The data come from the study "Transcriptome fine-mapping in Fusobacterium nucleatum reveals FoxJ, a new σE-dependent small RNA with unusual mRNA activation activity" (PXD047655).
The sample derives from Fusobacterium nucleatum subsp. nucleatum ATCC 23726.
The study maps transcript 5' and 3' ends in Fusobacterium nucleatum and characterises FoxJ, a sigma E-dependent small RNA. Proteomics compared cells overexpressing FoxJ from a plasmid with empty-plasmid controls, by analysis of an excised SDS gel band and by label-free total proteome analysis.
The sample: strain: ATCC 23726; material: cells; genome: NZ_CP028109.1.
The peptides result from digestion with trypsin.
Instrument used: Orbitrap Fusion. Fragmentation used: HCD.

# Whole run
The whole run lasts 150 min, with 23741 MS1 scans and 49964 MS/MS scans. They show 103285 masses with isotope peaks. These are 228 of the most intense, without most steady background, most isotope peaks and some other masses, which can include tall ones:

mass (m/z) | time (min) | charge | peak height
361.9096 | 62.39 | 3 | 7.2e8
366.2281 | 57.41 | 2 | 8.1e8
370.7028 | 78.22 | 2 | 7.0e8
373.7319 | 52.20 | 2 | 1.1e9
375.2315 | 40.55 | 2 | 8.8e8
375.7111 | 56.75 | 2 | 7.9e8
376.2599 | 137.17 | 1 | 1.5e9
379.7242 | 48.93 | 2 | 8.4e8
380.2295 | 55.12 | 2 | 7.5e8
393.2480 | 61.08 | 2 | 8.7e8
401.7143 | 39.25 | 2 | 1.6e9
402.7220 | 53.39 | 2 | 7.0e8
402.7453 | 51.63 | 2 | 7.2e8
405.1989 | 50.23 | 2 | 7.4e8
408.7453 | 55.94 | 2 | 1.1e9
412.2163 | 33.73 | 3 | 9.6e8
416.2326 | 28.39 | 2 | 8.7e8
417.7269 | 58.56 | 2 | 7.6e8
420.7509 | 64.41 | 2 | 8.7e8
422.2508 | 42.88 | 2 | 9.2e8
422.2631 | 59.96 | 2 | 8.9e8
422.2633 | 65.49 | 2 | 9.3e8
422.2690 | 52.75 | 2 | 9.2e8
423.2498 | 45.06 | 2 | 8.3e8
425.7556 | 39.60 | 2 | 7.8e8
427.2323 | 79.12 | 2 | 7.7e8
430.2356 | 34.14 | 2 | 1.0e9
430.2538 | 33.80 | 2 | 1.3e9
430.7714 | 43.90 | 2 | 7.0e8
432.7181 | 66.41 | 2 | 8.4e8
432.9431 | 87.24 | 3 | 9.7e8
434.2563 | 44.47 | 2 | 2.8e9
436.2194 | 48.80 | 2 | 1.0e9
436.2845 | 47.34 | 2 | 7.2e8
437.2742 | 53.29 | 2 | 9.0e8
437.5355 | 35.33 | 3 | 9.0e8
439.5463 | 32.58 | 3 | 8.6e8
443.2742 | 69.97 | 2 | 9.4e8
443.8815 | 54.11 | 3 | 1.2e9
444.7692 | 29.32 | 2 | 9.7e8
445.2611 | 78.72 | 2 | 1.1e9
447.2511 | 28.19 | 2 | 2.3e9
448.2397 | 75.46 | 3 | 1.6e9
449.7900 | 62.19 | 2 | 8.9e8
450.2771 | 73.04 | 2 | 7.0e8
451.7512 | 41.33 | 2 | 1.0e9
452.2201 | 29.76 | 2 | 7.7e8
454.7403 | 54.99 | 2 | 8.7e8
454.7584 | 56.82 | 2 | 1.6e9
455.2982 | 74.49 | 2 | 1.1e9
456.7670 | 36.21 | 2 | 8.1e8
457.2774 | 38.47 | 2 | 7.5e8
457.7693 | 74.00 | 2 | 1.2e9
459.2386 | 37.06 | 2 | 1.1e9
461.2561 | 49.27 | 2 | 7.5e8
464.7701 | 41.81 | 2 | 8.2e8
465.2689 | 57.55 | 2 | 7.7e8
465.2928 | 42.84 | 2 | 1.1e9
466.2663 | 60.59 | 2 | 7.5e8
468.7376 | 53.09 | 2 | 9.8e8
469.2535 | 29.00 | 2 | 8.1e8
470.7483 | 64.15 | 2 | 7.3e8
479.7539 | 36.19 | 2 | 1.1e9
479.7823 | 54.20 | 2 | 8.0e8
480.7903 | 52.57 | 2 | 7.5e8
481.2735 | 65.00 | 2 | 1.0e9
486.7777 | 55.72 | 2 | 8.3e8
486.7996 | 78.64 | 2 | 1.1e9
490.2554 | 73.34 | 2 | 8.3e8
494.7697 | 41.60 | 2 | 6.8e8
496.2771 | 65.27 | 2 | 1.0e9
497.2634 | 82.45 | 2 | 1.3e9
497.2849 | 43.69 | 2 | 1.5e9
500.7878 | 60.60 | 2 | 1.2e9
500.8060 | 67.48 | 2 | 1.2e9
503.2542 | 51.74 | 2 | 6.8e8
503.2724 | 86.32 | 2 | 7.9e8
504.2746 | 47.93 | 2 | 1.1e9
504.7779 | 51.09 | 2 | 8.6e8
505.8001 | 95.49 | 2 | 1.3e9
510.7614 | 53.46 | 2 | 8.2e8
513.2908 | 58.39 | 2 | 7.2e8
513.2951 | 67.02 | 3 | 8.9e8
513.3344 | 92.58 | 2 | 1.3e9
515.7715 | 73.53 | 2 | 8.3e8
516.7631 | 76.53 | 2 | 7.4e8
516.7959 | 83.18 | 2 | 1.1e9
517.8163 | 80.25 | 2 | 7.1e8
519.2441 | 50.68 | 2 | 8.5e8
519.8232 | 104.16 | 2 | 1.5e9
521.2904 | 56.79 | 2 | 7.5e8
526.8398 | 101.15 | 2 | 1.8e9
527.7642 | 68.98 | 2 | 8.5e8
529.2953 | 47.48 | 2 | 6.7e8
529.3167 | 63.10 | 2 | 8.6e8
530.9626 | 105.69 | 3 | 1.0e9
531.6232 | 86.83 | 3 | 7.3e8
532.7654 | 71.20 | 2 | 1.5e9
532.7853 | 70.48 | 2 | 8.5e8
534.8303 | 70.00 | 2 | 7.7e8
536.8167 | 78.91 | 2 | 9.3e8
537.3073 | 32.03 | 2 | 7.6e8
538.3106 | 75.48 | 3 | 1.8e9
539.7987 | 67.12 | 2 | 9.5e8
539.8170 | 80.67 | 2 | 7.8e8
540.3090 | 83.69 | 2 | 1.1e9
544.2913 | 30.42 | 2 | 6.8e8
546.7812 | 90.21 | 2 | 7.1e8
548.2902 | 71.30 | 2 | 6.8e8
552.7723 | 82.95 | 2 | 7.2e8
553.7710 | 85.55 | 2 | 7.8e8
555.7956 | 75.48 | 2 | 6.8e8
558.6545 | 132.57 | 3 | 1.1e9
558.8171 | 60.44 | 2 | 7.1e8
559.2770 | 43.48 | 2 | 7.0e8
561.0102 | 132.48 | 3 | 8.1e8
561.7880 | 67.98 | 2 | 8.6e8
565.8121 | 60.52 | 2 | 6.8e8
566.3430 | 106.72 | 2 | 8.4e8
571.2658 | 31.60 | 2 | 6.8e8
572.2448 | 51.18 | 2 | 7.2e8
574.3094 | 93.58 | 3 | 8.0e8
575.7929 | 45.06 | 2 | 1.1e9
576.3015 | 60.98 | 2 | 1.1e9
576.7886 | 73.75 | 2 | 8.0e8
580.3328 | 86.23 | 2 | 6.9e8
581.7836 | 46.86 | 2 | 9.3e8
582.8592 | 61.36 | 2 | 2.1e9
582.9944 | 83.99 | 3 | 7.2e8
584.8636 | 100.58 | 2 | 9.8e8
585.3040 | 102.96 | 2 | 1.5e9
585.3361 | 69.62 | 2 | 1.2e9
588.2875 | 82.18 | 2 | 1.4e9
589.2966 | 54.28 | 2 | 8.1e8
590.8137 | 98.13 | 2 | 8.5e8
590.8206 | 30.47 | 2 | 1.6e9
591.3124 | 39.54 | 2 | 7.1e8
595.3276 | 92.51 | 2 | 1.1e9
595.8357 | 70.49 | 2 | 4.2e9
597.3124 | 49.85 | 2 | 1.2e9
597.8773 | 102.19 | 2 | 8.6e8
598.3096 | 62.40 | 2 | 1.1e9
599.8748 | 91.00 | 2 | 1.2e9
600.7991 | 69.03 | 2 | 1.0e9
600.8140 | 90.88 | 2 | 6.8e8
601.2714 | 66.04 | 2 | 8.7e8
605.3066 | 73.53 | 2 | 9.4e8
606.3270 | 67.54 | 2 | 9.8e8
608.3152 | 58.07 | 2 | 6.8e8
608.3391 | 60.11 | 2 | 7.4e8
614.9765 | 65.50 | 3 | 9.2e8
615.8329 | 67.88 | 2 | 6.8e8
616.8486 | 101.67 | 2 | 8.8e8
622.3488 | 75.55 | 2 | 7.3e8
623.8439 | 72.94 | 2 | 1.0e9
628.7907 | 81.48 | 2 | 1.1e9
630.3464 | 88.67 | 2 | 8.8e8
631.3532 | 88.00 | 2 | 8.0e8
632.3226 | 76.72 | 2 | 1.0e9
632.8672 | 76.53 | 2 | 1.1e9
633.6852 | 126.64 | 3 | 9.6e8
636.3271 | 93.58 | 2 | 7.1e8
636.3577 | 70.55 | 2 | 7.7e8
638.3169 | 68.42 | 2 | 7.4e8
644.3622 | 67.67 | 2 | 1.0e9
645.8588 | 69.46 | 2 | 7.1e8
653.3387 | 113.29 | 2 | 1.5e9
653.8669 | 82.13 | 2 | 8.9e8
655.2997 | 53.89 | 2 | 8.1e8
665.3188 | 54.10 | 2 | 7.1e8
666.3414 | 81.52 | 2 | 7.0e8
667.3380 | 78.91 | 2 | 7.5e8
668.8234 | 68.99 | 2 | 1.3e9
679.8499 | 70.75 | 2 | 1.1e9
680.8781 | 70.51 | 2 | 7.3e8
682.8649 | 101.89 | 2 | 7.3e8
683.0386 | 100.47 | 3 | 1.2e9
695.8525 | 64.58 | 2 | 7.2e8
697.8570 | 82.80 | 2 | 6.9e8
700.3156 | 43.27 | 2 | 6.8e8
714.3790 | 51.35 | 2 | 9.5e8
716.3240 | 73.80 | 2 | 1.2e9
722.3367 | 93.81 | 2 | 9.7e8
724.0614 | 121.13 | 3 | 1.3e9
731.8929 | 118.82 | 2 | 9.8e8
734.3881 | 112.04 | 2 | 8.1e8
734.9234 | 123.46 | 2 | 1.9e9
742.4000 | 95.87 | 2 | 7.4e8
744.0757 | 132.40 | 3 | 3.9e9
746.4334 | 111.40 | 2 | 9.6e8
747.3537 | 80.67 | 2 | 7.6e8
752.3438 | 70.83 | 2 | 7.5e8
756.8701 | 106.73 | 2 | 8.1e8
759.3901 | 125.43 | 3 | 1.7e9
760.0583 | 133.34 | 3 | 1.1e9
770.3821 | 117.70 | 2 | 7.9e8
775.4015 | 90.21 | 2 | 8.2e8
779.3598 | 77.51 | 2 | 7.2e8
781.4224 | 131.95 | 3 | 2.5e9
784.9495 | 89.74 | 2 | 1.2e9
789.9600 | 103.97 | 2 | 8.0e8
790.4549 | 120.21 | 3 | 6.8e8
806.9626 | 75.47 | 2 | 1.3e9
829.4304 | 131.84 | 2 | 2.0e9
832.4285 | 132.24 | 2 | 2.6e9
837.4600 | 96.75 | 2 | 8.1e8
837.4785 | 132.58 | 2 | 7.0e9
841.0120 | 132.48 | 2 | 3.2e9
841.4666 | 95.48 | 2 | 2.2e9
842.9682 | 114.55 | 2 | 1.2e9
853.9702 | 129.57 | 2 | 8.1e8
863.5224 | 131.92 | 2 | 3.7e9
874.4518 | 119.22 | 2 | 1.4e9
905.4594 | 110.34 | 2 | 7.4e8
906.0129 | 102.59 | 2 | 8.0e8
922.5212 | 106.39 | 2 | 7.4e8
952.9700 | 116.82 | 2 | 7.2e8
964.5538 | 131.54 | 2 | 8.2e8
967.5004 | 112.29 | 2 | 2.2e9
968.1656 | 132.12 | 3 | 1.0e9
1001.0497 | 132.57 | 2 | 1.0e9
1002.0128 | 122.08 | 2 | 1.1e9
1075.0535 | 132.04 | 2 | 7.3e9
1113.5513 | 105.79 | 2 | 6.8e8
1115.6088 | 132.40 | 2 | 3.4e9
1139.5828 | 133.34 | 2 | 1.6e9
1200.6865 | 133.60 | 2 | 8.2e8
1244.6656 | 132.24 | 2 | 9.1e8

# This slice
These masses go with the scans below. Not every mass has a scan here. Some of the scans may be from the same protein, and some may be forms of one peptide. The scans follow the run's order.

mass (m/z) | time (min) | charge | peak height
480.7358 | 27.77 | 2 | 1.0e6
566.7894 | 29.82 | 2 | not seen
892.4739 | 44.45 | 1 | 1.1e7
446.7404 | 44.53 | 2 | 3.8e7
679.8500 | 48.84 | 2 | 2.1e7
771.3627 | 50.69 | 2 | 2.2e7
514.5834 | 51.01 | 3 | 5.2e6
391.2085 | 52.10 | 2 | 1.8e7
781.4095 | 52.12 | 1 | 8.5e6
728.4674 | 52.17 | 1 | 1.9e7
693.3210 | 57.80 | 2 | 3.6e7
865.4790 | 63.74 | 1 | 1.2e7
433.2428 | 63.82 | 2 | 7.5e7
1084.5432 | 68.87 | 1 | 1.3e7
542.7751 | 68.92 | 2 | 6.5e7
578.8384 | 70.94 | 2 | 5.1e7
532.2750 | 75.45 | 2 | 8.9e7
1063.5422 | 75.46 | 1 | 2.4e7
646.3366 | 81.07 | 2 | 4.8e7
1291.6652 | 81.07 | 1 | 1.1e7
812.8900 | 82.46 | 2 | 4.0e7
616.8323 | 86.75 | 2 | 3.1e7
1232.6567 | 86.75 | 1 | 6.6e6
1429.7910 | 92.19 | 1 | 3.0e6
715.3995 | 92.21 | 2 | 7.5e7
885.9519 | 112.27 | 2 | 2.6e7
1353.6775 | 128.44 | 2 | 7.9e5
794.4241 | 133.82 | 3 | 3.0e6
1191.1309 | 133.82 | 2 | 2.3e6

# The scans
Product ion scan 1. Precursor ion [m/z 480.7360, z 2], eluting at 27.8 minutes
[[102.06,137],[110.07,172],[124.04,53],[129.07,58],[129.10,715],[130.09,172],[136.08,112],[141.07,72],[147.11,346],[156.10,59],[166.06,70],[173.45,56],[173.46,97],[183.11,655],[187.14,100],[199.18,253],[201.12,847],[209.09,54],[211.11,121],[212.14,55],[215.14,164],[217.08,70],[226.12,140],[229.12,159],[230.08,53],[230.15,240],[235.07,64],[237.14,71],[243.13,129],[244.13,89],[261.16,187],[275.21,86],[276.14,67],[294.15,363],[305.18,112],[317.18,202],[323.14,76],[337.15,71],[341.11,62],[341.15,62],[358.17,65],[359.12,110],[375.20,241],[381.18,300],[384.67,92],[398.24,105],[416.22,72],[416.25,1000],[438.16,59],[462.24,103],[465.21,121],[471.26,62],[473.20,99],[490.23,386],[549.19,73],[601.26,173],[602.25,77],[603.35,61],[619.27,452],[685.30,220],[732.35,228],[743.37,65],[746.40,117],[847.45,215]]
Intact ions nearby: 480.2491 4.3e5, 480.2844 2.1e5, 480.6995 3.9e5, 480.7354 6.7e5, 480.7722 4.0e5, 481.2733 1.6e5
Fragment assignments:
147.11 → y1
261.16 → y2
375.20 → y3
490.23 → y4
619.27 → y5
732.35 → y6
416.22 → y7^2
229.12 → b2
129.10 → y1-H2O
130.09 → y1-NH3
244.13 → y2-NH3
358.17 → y3-NH3
473.20 → y4-NH3
601.26 → y5-H2O
602.25 → y5-NH3
211.11 → b2-H2O
102.06 → a1
201.12 → a2
341.11 → internal EDN-H2O
359.12 → internal EDN
Candidate: EVLEDNNK 99%
Protein: DNA gyrase subunit A (gyrA, D5RE79)

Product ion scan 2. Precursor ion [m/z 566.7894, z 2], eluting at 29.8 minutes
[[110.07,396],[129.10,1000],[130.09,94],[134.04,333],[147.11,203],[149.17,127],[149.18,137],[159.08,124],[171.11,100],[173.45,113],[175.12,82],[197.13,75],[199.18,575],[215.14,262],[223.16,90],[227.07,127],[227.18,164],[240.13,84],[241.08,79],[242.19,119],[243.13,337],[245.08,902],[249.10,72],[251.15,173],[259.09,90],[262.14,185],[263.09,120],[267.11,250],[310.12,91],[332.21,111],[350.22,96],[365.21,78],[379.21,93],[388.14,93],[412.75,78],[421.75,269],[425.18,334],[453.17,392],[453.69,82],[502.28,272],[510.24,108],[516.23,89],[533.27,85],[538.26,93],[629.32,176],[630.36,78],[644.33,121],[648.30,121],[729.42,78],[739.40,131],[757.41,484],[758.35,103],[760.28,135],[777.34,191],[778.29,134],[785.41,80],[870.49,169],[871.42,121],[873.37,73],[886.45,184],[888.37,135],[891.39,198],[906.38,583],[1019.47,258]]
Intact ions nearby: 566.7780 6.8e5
Fragment assignments:
134.04 → y1
263.09 → y2
891.39 → y7
242.19 → b2
757.41 → b6
379.21 → b6^2
870.49 → b7
245.08 → y2-H2O
739.40 → b6-H2O
729.42 → a6
388.14 → internal EEE
516.23 → internal KEEE
Candidate: IKKEEELED 99%
Protein: DNA gyrase subunit A (gyrA, D5RE79)

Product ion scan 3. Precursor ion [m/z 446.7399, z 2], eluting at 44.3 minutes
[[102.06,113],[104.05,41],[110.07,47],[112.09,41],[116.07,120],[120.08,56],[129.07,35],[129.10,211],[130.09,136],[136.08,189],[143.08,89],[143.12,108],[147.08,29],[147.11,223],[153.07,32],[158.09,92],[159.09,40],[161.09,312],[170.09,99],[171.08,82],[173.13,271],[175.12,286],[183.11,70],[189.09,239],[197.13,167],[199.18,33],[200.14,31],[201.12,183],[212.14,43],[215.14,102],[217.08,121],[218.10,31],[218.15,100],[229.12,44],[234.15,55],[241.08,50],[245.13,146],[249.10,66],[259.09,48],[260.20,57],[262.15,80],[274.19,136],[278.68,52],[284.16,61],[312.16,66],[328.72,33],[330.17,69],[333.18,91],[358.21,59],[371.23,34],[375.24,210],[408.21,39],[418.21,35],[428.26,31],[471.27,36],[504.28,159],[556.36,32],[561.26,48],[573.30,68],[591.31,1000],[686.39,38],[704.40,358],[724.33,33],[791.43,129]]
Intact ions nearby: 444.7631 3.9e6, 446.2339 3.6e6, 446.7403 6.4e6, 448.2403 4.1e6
Fragment assignments:
175.12 → y1
262.15 → y2
375.24 → y3
504.28 → y4
591.31 → y5
704.40 → y6
791.43 → y7
189.09 → b2
158.09 → y1-NH3
245.13 → y2-NH3
358.21 → y3-NH3
573.30 → y5-H2O
686.39 → y6-H2O
171.08 → b2-H2O
284.16 → b3-H2O
161.09 → a2
173.13 → internal SI-CO
183.11 → internal SI-H2O
201.12 → internal SI
217.08 → internal SE
312.16 → internal ISE-H2O
330.17 → internal ISE
102.06 → immonium E
112.09 → immonium R-NH3
Candidate: TSISEISR 99%
Protein: DNA gyrase subunit A (gyrA, D5RE79)

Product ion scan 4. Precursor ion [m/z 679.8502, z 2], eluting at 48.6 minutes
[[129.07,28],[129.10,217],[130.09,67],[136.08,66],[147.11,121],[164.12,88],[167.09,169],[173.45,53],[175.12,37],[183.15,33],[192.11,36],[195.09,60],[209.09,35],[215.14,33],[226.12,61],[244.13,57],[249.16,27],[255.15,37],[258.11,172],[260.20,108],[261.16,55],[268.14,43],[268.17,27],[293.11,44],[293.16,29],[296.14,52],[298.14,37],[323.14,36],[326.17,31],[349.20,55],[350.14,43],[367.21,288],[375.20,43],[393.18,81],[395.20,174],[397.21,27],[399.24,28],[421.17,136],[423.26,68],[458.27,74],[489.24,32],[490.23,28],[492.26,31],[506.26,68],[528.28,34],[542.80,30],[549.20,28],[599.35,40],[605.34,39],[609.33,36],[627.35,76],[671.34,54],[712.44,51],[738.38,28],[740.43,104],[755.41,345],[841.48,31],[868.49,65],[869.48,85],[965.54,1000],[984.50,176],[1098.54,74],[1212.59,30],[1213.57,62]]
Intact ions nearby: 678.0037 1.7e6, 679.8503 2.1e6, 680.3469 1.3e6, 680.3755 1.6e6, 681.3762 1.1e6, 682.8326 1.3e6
Compared with scan 1, the neutral mass is about 398.23 Da heavier. Recurring here: that scan's y1, y2, y3 and y4. Moved by the same mass: scan 1's b2 to 627.35 (b5 here).
Fragment assignments:
147.11 → y1
261.16 → y2
375.20 → y3
490.23 → y4
399.24 → b3
528.28 → b4
627.35 → b5
740.43 → b6
869.48 → b7
984.50 → b8
1098.54 → b9
1212.59 → b10
129.10 → y1-H2O
130.09 → y1-NH3
244.13 → y2-NH3
609.33 → b5-H2O
215.14 → a2
599.35 → a5
712.44 → a6
841.48 → a7
671.34 → parent-NH3^2
Candidate: ELREVLEDNNK 99%
Protein: DNA gyrase subunit A (gyrA, D5RE79)
Probable second peptide in the scan: VTGHPIPAEVSPR/2 at m/z 680.37, with y1 175.12, b4 395.20, y4 458.27, b5 492.26, b6 605.34, y7 755.41, y8 868.49, y9 965.54

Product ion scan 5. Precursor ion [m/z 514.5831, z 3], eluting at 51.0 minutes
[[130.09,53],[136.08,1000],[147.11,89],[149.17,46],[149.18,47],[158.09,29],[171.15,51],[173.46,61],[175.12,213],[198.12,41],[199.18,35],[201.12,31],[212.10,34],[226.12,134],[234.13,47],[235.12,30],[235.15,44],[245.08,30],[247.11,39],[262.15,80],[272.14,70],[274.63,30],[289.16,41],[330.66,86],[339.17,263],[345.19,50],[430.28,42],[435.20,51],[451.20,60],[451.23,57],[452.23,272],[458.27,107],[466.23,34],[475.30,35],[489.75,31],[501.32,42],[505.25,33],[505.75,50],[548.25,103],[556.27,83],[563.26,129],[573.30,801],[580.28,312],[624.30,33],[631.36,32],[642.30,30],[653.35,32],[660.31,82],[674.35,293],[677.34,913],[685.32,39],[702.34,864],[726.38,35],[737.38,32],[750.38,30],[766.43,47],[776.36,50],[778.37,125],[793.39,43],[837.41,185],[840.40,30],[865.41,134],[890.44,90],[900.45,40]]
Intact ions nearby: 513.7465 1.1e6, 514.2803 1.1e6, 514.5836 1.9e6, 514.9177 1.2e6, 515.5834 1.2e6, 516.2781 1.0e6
Fragment assignments:
175.12 → y1
289.16 → y2
452.23 → y3
580.28 → y4
677.34 → y5
339.17 → y5^2
840.40 → y6
345.19 → b3
458.27 → b4
573.30 → b5
702.34 → b6
865.41 → b7
158.09 → y1-NH3
272.14 → y2-NH3
435.20 → y3-NH3
563.26 → y4-NH3
660.31 → y5-NH3
330.66 → y5-NH3^2
556.27 → b5-NH3
685.32 → b6-NH3
430.28 → a4
674.35 → a6
837.41 → a7
198.12 → internal PQ-CO
201.12 → internal SL
226.12 → internal PQ
245.08 → internal DE
136.08 → immonium Y
Candidate: RTSLDEYPQYNR 99%
Protein: DNA gyrase subunit A (gyrA, D5RE79)

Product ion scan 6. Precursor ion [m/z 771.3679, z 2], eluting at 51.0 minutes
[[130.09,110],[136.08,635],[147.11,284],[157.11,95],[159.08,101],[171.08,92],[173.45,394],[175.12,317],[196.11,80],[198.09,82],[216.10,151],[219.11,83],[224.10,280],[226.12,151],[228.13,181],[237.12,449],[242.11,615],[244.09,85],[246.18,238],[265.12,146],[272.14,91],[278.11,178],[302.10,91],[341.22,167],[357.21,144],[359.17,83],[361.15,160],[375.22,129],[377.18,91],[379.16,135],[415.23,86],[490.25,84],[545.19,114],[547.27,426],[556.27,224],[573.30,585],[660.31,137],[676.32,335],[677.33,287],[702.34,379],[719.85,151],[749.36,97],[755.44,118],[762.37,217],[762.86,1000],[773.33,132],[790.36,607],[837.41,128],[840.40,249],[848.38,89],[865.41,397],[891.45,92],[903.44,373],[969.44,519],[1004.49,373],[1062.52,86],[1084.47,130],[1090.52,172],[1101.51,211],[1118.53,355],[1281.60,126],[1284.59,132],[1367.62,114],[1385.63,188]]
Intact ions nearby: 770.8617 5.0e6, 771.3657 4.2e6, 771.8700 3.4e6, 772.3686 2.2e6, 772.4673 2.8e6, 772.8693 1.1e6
Same neutral mass as scan 5, at another charge and at about the same time. The peaks in common include that scan's b5, b6, b7, y1, y5 and y6.
Fragment assignments:
175.12 → y1
677.33 → y5
840.40 → y6
969.44 → y7
1084.47 → y8
1284.59 → y10
1385.63 → y11
573.30 → b5
702.34 → b6
865.41 → b7
1090.52 → b9
1367.62 → b11
157.11 → y1-H2O
272.14 → y2-NH3
660.31 → y5-NH3
556.27 → b5-NH3
848.38 → b7-NH3
837.41 → a7
1062.52 → a9
762.37 → parent-H2O^2
762.86 → parent-NH3^2
226.12 → internal PQ
278.11 → internal YN
136.08 → immonium Y
Candidate: RTSLDEYPQYNR 99%
Protein: DNA gyrase subunit A (gyrA, D5RE79)
Probable second peptide in the scan: ASTYNTLNEGDEVK/2 at m/z 770.86, with y1 147.11, b2 159.08, y2 246.18, y3 375.22, y4 490.25, y5 547.27, y6 676.32, y7 790.36, y8 903.44, y9 1004.49, y10 1118.53, y11 1281.60

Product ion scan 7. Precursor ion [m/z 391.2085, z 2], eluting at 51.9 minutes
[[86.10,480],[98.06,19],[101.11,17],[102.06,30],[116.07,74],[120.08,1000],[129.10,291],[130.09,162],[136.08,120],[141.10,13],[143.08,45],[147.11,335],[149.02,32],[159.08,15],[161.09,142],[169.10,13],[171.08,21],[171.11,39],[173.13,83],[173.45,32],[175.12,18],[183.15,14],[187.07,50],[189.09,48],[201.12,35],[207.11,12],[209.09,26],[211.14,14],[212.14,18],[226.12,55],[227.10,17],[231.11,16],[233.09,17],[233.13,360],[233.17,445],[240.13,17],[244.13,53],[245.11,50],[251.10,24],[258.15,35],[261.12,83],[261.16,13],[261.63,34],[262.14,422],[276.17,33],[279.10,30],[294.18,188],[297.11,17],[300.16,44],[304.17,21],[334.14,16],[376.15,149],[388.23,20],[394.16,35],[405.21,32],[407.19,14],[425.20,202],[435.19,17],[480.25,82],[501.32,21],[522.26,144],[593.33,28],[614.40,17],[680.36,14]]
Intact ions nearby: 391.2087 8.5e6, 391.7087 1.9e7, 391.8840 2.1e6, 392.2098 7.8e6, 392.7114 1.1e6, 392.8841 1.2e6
Fragment assignments:
147.11 → y1
294.18 → y2
480.25 → y4
593.33 → y5
680.36 → y6
189.09 → b2
129.10 → y1-H2O
130.09 → y1-NH3
276.17 → y2-H2O
405.21 → y3-H2O
171.08 → b2-H2O
161.09 → a2
159.08 → internal GE-CO
171.11 → internal LG
173.13 → internal SL-CO
187.07 → internal GE
201.12 → internal SL
240.13 → internal SLG-H2O
258.15 → internal SLG
300.16 → internal LGE
334.14 → internal GEF
86.10 → immonium L/I
101.11 → immonium K
102.06 → immonium E
120.08 → immonium F
Candidate: TSLGEFK 99%
Protein: DNA gyrase subunit A (gyrA, D5RE79)

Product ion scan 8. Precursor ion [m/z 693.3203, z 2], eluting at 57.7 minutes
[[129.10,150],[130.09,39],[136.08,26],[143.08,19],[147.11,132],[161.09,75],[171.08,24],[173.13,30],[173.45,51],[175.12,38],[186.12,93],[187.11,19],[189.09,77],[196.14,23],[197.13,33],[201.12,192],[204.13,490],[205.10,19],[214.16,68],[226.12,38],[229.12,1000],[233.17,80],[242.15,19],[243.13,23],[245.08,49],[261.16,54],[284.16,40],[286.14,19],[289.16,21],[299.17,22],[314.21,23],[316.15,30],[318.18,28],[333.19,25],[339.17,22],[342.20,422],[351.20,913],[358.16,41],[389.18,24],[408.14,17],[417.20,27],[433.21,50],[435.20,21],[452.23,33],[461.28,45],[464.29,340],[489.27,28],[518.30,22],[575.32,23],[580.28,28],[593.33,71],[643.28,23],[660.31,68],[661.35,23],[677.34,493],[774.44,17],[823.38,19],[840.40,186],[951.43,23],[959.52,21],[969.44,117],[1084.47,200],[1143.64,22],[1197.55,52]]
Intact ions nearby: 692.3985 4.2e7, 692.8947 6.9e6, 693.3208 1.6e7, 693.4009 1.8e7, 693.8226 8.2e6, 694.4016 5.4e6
Compared with scan 6, this peptide measures about 156.10 Da lighter. Shared peaks include scan 6's y1, y5, y6, y7 and y8. Shifted by that mass: that scan's b5 to 417.20 (b4 here).
Fragment assignments:
175.12 → y1
289.16 → y2
452.23 → y3
580.28 → y4
677.34 → y5
339.17 → y5^2
840.40 → y6
969.44 → y7
1084.47 → y8
1197.55 → y9
189.09 → b2
417.20 → b4
435.20 → y3-NH3
660.31 → y5-NH3
823.38 → y6-NH3
951.43 → y7-H2O
171.08 → b2-H2O
284.16 → b3-H2O
161.09 → a2
316.15 → internal SLD
358.16 → internal LDE
389.18 → internal YPQ
408.14 → internal DEY
136.08 → immonium Y
Candidate: TSLDEYPQYNR 99%
Protein: DNA gyrase subunit A (gyrA, D5RE79)

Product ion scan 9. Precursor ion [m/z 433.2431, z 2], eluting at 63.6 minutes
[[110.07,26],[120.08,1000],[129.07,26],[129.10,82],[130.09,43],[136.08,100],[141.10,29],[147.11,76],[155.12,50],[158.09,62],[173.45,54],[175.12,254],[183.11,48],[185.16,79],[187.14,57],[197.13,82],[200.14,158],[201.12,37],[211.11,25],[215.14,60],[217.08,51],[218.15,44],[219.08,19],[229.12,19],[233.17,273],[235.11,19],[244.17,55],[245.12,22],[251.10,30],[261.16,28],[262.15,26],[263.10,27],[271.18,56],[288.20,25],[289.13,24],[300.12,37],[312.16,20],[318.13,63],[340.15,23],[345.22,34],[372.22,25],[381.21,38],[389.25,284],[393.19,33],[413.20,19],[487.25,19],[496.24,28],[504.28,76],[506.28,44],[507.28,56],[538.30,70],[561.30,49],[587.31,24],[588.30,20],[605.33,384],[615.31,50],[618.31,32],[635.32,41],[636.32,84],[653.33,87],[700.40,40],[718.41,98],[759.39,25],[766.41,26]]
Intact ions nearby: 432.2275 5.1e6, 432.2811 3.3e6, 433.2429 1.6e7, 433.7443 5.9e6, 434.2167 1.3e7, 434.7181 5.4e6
Fragment assignments:
175.12 → y1
288.20 → y2
389.25 → y3
504.28 → y4
605.33 → y5
718.41 → y6
261.16 → b2
158.09 → y1-NH3
271.18 → y2-NH3
372.22 → y3-NH3
487.25 → y4-NH3
587.31 → y5-H2O
588.30 → y5-NH3
700.40 → y6-H2O
233.17 → a2
187.14 → internal LT-CO
197.13 → internal LT-H2O
215.14 → internal LT
217.08 → internal TD
300.12 → internal TDT-H2O
318.13 → internal TDT
120.08 → immonium F
Candidate: FLTDTIR 95%
Protein: DNA gyrase subunit A (gyrA, D5RE79)

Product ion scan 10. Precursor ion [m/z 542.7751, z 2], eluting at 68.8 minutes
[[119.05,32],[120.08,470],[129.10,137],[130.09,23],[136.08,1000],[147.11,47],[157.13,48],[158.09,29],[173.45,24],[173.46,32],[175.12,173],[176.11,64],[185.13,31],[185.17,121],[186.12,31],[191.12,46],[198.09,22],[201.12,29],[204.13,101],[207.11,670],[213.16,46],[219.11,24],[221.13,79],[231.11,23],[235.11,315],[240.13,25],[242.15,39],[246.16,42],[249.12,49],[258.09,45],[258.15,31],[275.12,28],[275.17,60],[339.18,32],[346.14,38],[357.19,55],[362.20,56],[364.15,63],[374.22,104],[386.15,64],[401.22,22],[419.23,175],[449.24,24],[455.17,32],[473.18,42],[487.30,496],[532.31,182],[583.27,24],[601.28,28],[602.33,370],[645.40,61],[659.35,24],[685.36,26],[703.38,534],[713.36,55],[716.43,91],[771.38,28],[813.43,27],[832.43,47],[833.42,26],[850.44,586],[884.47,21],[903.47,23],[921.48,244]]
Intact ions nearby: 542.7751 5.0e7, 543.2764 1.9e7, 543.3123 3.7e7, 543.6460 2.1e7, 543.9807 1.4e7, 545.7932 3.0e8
Fragment assignments:
175.12 → y1
246.16 → y2
374.22 → y3
487.30 → y4
602.33 → y5
703.38 → y6
850.44 → y7
921.48 → y8
235.11 → b2
158.09 → y1-NH3
357.19 → y3-NH3
685.36 → y6-H2O
832.43 → y7-H2O
833.42 → y7-NH3
903.47 → y8-H2O
207.11 → a2
191.12 → internal AF-CO
219.11 → internal AF
221.13 → internal FT-CO
231.11 → internal FT-H2O
242.15 → internal IQ
249.12 → internal FT
346.14 → internal FTD-H2O
364.15 → internal FTD
120.08 → immonium F
136.08 → immonium Y
Candidate: YAFTDIQAR 99%
Protein: DNA gyrase subunit A (gyrA, D5RE79)
Probable second peptide in the scan: LVKPC[Carbamidomethyl]QSVAILGSAGK/3 at m/z 543.31, with y1 147.11, y2 204.13, b2 213.16, y3 275.17, y4 362.20, y5 419.23, y6 532.31, y7 645.40, y8 716.43, b7 813.43

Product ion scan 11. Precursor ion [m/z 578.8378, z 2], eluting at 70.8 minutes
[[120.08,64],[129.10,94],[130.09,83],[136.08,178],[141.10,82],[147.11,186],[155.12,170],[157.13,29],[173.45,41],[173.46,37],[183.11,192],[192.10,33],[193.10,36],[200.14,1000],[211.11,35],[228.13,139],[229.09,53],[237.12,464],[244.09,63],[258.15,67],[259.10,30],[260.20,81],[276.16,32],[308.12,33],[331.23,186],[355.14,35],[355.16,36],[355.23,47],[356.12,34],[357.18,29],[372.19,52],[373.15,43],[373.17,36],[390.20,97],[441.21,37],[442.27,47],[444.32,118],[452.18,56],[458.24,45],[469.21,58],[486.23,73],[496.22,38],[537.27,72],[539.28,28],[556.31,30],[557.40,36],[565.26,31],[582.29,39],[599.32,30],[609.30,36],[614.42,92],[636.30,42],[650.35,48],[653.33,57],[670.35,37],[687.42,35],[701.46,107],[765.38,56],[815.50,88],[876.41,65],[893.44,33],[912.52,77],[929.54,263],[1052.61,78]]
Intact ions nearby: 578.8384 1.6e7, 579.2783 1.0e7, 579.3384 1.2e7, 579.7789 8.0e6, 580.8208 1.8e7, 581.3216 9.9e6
Fragment assignments:
147.11 → y1
260.20 → y2
331.23 → y3
444.32 → y4
557.40 → y5
614.42 → y6
701.46 → y7
815.50 → y8
929.54 → y9
228.13 → b2
129.10 → y1-H2O
130.09 → y1-NH3
912.52 → y9-NH3
211.11 → b2-NH3
200.14 → a2
229.09 → internal NN
258.15 → internal SGL
259.10 → internal NSG
355.23 → internal GLIA
372.19 → internal NSGL
373.15 → internal NNSG
Candidate: NINNSGLIAIK 99%
Protein: DNA gyrase subunit A (gyrA, D5RE79)
Probable second peptide in the scan: TYQDLFNEK/2 at m/z 579.28, with y2 276.16, y3 390.20, y4 537.27, y5 650.35, y6 765.38, y7 893.44

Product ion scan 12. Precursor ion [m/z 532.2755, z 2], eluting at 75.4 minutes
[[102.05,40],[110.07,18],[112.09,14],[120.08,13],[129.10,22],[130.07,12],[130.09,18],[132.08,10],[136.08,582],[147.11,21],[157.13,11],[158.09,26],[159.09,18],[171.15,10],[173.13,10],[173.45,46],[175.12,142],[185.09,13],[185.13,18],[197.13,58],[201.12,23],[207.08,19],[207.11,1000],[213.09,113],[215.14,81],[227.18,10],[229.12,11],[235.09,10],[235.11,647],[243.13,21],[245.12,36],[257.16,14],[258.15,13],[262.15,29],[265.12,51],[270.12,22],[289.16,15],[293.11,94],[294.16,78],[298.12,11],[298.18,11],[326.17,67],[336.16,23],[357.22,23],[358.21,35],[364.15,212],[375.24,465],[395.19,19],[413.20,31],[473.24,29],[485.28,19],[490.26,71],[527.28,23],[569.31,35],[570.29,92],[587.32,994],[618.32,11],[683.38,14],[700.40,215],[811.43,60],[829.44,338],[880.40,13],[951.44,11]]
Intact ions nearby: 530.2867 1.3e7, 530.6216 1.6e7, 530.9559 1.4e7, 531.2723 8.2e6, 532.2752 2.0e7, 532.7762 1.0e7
Fragment assignments:
175.12 → y1
262.15 → y2
375.24 → y3
490.26 → y4
587.32 → y5
294.16 → y5^2
700.40 → y6
829.44 → y7
235.11 → b2
364.15 → b3
158.09 → y1-NH3
245.12 → y2-NH3
357.22 → y3-H2O
358.21 → y3-NH3
473.24 → y4-NH3
569.31 → y5-H2O
570.29 → y5-NH3
683.38 → y6-NH3
811.43 → y7-H2O
207.11 → a2
336.16 → a3
173.13 → internal LS-CO
185.09 → internal PD-CO
201.12 → internal LS
213.09 → internal PD
215.14 → internal EI-CO
229.12 → internal DL
243.13 → internal EI
265.12 → internal YE-CO
293.11 → internal YE
326.17 → internal IPD
413.20 → internal PDLS
102.05 → immonium E
112.09 → immonium R-NH3
136.08 → immonium Y
Candidate: AYEIPDLSR 99%
Protein: DNA gyrase subunit A (gyrA, D5RE79)

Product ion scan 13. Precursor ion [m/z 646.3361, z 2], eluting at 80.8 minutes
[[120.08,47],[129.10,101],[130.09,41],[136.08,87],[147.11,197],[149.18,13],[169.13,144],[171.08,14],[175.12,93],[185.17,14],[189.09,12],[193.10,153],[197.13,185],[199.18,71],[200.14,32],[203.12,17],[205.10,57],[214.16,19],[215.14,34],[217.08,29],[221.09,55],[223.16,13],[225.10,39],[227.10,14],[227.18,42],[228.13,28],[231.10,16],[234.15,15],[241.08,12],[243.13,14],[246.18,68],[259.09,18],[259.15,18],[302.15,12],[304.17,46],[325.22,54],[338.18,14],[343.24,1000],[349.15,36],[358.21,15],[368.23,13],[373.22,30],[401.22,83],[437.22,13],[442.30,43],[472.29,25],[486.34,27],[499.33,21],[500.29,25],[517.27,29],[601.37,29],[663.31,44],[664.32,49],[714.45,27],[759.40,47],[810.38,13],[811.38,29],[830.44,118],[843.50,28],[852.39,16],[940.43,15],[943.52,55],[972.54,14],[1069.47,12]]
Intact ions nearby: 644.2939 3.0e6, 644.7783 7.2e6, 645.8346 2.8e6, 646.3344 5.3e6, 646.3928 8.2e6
Fragment assignments:
175.12 → y1
517.27 → y4
759.40 → y6
830.44 → y7
943.52 → y8
221.09 → b2
349.15 → b3
193.10 → a2
136.08 → immonium Y
Candidate: GYQIALENIDR 99%
Protein: DNA gyrase subunit A (gyrA, D5RE79)

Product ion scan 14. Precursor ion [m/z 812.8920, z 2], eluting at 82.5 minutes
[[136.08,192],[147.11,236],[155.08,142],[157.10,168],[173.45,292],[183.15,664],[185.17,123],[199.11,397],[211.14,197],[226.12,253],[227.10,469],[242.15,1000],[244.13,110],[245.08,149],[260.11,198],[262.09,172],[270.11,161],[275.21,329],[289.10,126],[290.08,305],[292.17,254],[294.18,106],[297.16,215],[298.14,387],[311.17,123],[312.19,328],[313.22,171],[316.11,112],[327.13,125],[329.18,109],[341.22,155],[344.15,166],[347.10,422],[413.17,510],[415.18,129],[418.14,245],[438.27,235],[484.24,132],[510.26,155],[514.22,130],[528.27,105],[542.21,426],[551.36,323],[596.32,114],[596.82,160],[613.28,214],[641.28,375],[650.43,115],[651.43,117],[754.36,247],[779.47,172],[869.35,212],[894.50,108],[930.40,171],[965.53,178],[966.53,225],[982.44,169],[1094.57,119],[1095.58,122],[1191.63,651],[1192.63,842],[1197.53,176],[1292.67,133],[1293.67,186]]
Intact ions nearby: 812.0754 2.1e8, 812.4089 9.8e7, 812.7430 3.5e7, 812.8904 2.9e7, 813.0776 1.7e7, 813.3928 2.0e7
Fragment assignments:
147.11 → y1
510.26 → y4
869.35 → y7
982.44 → y8
1197.53 → y10
157.10 → b2
244.13 → b3
329.18 → y3-H2O
226.12 → b3-H2O
297.16 → b4-H2O
136.08 → immonium Y
Candidate: GVSALNTIEDDYAEK 90%
Protein: DNA gyrase subunit A (gyrA, D5RE79)

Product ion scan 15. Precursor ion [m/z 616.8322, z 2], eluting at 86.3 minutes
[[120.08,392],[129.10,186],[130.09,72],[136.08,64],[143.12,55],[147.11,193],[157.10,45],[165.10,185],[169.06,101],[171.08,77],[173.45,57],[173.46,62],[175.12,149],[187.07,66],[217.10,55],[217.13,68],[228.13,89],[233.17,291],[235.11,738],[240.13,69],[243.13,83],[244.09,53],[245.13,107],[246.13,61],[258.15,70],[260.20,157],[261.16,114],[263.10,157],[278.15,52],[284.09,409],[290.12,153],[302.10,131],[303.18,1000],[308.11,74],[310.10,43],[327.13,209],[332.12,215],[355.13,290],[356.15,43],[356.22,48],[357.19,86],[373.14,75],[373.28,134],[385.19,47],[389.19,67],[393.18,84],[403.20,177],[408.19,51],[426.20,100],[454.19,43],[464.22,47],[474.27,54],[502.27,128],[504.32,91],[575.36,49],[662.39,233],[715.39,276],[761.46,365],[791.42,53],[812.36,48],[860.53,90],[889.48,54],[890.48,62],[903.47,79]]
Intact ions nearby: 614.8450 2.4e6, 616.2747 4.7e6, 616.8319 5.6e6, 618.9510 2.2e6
Fragment assignments:
147.11 → y1
260.20 → y2
373.28 → y3
504.32 → y4
575.36 → y5
662.39 → y6
761.46 → y7
860.53 → y8
187.07 → b2
302.10 → b3
373.14 → b4
129.10 → y1-H2O
130.09 → y1-NH3
169.06 → b2-H2O
284.09 → b3-H2O
355.13 → b4-H2O
454.19 → b5-H2O
240.13 → internal VSA-H2O
244.09 → internal GDA
258.15 → internal VSA
290.12 → internal SAM
389.19 → internal VSAM
403.20 → internal SAML
Candidate: EGDAVVSAMLIK 99%
Protein: DNA gyrase subunit A (gyrA, D5RE79)

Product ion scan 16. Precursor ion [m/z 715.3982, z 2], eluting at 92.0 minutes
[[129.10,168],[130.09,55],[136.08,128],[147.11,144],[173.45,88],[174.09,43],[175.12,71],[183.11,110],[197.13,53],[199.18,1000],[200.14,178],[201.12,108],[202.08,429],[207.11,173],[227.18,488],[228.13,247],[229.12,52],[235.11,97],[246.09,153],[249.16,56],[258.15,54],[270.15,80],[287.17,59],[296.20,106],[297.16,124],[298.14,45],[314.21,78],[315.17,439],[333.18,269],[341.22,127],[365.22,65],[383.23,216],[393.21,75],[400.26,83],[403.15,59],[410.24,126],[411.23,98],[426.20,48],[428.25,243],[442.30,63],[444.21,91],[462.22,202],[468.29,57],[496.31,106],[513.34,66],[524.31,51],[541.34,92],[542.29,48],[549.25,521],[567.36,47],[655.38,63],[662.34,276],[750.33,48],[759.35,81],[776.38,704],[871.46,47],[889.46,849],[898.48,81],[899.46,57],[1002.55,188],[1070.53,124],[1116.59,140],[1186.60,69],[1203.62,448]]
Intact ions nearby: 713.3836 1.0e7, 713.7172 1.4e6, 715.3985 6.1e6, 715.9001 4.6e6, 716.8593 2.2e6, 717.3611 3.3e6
Fragment assignments:
147.11 → y1
333.18 → y3
462.22 → y4
549.25 → y5
662.34 → y6
776.38 → y7
889.46 → y8
1002.55 → y9
1116.59 → y10
1203.62 → y11
227.18 → b2
314.21 → b3
428.25 → b4
541.34 → b5
129.10 → y1-H2O
130.09 → y1-NH3
258.15 → y2-H2O
315.17 → y3-H2O
444.21 → y4-H2O
759.35 → y7-NH3
871.46 → y8-H2O
1186.60 → y11-NH3
296.20 → b3-H2O
410.24 → b4-H2O
411.23 → b4-NH3
524.31 → b5-NH3
199.18 → a2
400.26 → a4
513.34 → a5
174.09 → internal SN-CO
183.11 → internal LS-H2O
200.14 → internal NI-CO
201.12 → internal LS
202.08 → internal SN
228.13 → internal NI
341.22 → internal NII
403.15 → internal SEGE
Candidate: LLSNIINLSEGEK 99%
Protein: DNA gyrase subunit A (gyrA, D5RE79)

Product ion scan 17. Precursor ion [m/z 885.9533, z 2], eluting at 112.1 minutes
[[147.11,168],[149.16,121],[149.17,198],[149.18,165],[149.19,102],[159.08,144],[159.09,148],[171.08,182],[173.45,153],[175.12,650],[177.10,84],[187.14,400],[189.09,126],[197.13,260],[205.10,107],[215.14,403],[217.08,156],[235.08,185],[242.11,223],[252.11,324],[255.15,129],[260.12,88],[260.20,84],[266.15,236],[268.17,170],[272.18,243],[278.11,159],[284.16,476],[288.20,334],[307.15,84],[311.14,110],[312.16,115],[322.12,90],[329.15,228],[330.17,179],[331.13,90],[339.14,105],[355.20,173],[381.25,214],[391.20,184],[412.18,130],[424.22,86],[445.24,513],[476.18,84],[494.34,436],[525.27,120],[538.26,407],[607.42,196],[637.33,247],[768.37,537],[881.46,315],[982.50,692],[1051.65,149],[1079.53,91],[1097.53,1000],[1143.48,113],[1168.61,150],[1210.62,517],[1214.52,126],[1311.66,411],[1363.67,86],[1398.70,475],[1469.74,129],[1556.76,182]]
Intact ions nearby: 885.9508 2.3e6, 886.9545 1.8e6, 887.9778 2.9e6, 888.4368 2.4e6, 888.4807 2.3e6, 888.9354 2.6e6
Fragment assignments:
175.12 → y1
391.20 → y3
538.26 → y4
637.33 → y5
768.37 → y6
881.46 → y7
982.50 → y8
1097.53 → y9
1210.62 → y10
1311.66 → y11
1398.70 → y12
1469.74 → y13
1556.76 → y14
215.14 → b2
1079.53 → y9-H2O
197.13 → b2-H2O
284.16 → b3-H2O
355.20 → b4-H2O
187.14 → a2
159.08 → internal SA
171.08 → internal TS-H2O
189.09 → internal TS
217.08 → internal DT
242.11 → internal TSA-H2O
260.12 → internal TSA
312.16 → internal TLD-H2O
330.17 → internal TLD
Candidate: ITSASTLDTIMVFTDR 99%
Protein: DNA gyrase subunit A (gyrA, D5RE79)

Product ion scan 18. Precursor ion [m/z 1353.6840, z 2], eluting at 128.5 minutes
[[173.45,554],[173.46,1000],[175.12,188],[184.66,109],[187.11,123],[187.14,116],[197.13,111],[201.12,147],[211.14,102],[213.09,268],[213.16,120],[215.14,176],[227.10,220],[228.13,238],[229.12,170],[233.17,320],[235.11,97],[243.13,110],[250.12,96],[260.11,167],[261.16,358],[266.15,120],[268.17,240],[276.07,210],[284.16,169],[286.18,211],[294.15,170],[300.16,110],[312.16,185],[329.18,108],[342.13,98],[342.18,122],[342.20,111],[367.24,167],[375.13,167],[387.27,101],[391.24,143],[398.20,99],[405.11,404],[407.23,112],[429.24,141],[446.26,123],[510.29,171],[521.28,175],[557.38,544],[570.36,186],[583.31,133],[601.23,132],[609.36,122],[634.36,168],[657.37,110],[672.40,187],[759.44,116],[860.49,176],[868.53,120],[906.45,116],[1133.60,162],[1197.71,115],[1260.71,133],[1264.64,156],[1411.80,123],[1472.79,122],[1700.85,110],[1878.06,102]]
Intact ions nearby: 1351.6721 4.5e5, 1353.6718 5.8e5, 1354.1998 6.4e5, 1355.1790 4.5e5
Fragment assignments:
175.12 → y1
387.27 → y3
557.38 → y5
672.40 → y6
759.44 → y7
860.49 → y8
1133.60 → y10
1264.64 → y11
286.18 → b3
268.17 → b3-H2O
367.24 → b4-H2O
609.36 → b6-H2O
342.20 → internal VLE
429.24 → internal SVLE
Candidate: VVSVLEVTEDEELMC[Carbamidomethyl]ITSN[Deamidated]GIVIR 90%
Protein: DNA gyrase subunit A (gyrA, D5RE79)

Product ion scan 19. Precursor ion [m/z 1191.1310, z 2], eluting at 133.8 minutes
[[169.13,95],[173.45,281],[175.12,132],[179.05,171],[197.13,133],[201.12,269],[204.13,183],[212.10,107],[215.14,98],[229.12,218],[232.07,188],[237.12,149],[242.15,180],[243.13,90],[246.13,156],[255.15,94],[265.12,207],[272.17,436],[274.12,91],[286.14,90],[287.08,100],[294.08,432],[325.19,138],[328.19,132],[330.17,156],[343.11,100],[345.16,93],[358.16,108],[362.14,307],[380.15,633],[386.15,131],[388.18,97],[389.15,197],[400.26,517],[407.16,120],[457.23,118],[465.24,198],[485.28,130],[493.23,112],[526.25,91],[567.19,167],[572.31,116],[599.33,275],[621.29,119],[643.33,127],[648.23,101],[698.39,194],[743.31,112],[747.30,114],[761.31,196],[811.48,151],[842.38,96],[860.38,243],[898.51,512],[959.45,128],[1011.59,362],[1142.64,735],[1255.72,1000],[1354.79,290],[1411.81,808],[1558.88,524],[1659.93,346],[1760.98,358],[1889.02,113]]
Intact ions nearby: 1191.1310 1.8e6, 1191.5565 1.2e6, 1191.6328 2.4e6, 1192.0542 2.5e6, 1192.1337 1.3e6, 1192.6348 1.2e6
Fragment assignments:
175.12 → y1
272.17 → y2
485.28 → y4
599.33 → y5
698.39 → y6
811.48 → y7
898.51 → y8
1011.59 → y9
1142.64 → y10
1255.72 → y11
1354.79 → y12
1411.81 → y13
1558.88 → y14
1659.93 → y15
1760.98 → y16
1889.02 → y17
265.12 → b2
380.15 → b3
493.23 → b4
621.29 → b5
255.15 → y2-NH3
362.14 → b3-H2O
237.12 → a2
465.24 → a4
169.13 → internal VP-CO
197.13 → internal VP
201.12 → internal LS
229.12 → internal DL
242.15 → internal LQ
330.17 → internal TDL
Candidate: YTDLQTTFGVIMLSLVNNVPR 99%
Protein: DNA gyrase subunit A (gyrA, D5RE79)
Probable second peptide in the scan: GC[Carbamidomethyl]SVEDIVVLTAITSAQAC[Carbamidomethyl]IDC[Carbamidomethyl]/2 at m/z 1191.55, with y1 179.05, y2 294.08, y3 407.16, y4 567.19, b6 648.23, b7 761.31, b8 860.38, b9 959.45

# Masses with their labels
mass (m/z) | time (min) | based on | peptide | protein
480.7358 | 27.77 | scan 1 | EVLEDNNK | gyrA
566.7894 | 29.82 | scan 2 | IKKEEELED | gyrA
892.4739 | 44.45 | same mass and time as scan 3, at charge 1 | TSISEISR | gyrA
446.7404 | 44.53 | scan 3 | TSISEISR | gyrA
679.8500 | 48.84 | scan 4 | ELREVLEDNNK | gyrA
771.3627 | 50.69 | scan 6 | RTSLDEYPQYNR | gyrA
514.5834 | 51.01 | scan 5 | RTSLDEYPQYNR | gyrA
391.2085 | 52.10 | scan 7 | TSLGEFK | gyrA
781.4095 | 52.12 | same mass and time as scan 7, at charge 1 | TSLGEFK | gyrA
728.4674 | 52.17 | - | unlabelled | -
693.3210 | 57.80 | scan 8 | TSLDEYPQYNR | gyrA
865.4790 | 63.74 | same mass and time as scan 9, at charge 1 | FLTDTIR | gyrA
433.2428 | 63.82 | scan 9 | FLTDTIR | gyrA
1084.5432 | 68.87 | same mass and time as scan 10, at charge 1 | YAFTDIQAR | gyrA
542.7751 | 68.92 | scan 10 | YAFTDIQAR | gyrA
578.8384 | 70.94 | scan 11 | NINNSGLIAIK | gyrA
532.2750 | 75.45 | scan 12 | AYEIPDLSR | gyrA
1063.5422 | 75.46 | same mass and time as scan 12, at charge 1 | AYEIPDLSR | gyrA
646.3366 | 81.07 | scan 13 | GYQIALENIDR | gyrA
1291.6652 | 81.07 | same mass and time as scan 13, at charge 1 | GYQIALENIDR | gyrA
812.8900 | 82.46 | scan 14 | GVSALNTIEDDYAEK | gyrA
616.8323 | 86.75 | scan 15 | EGDAVVSAMLIK | gyrA
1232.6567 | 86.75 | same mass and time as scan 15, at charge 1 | EGDAVVSAMLIK | gyrA
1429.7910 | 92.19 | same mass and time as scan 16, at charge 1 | LLSNIINLSEGEK | gyrA
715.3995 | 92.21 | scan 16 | LLSNIINLSEGEK | gyrA
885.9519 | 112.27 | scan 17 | ITSASTLDTIMVFTDR | gyrA
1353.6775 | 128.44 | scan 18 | VVSVLEVTEDEELMC[Carbamidomethyl]ITSN[Deamidated]GIVIR | gyrA
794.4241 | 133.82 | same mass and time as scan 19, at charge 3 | YTDLQTTFGVIMLSLVNNVPR | gyrA
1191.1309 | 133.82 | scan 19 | YTDLQTTFGVIMLSLVNNVPR | gyrA

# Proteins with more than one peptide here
- Scans 1, 2, 3, 4, 5, 6, 7, 8, 9, 10, 11, 12, 13, 14, 15, 16, 17, 18 and 19: 18 peptides of DNA gyrase subunit A (gyrA, D5RE79). These scans cover residues 318-338, 377-387, 409-417, 448-458, 527-557, 565-573, 579-591, 619-636, 669-675, 691-702, 719-730, 747-778 and 803-811 of its 811 residues.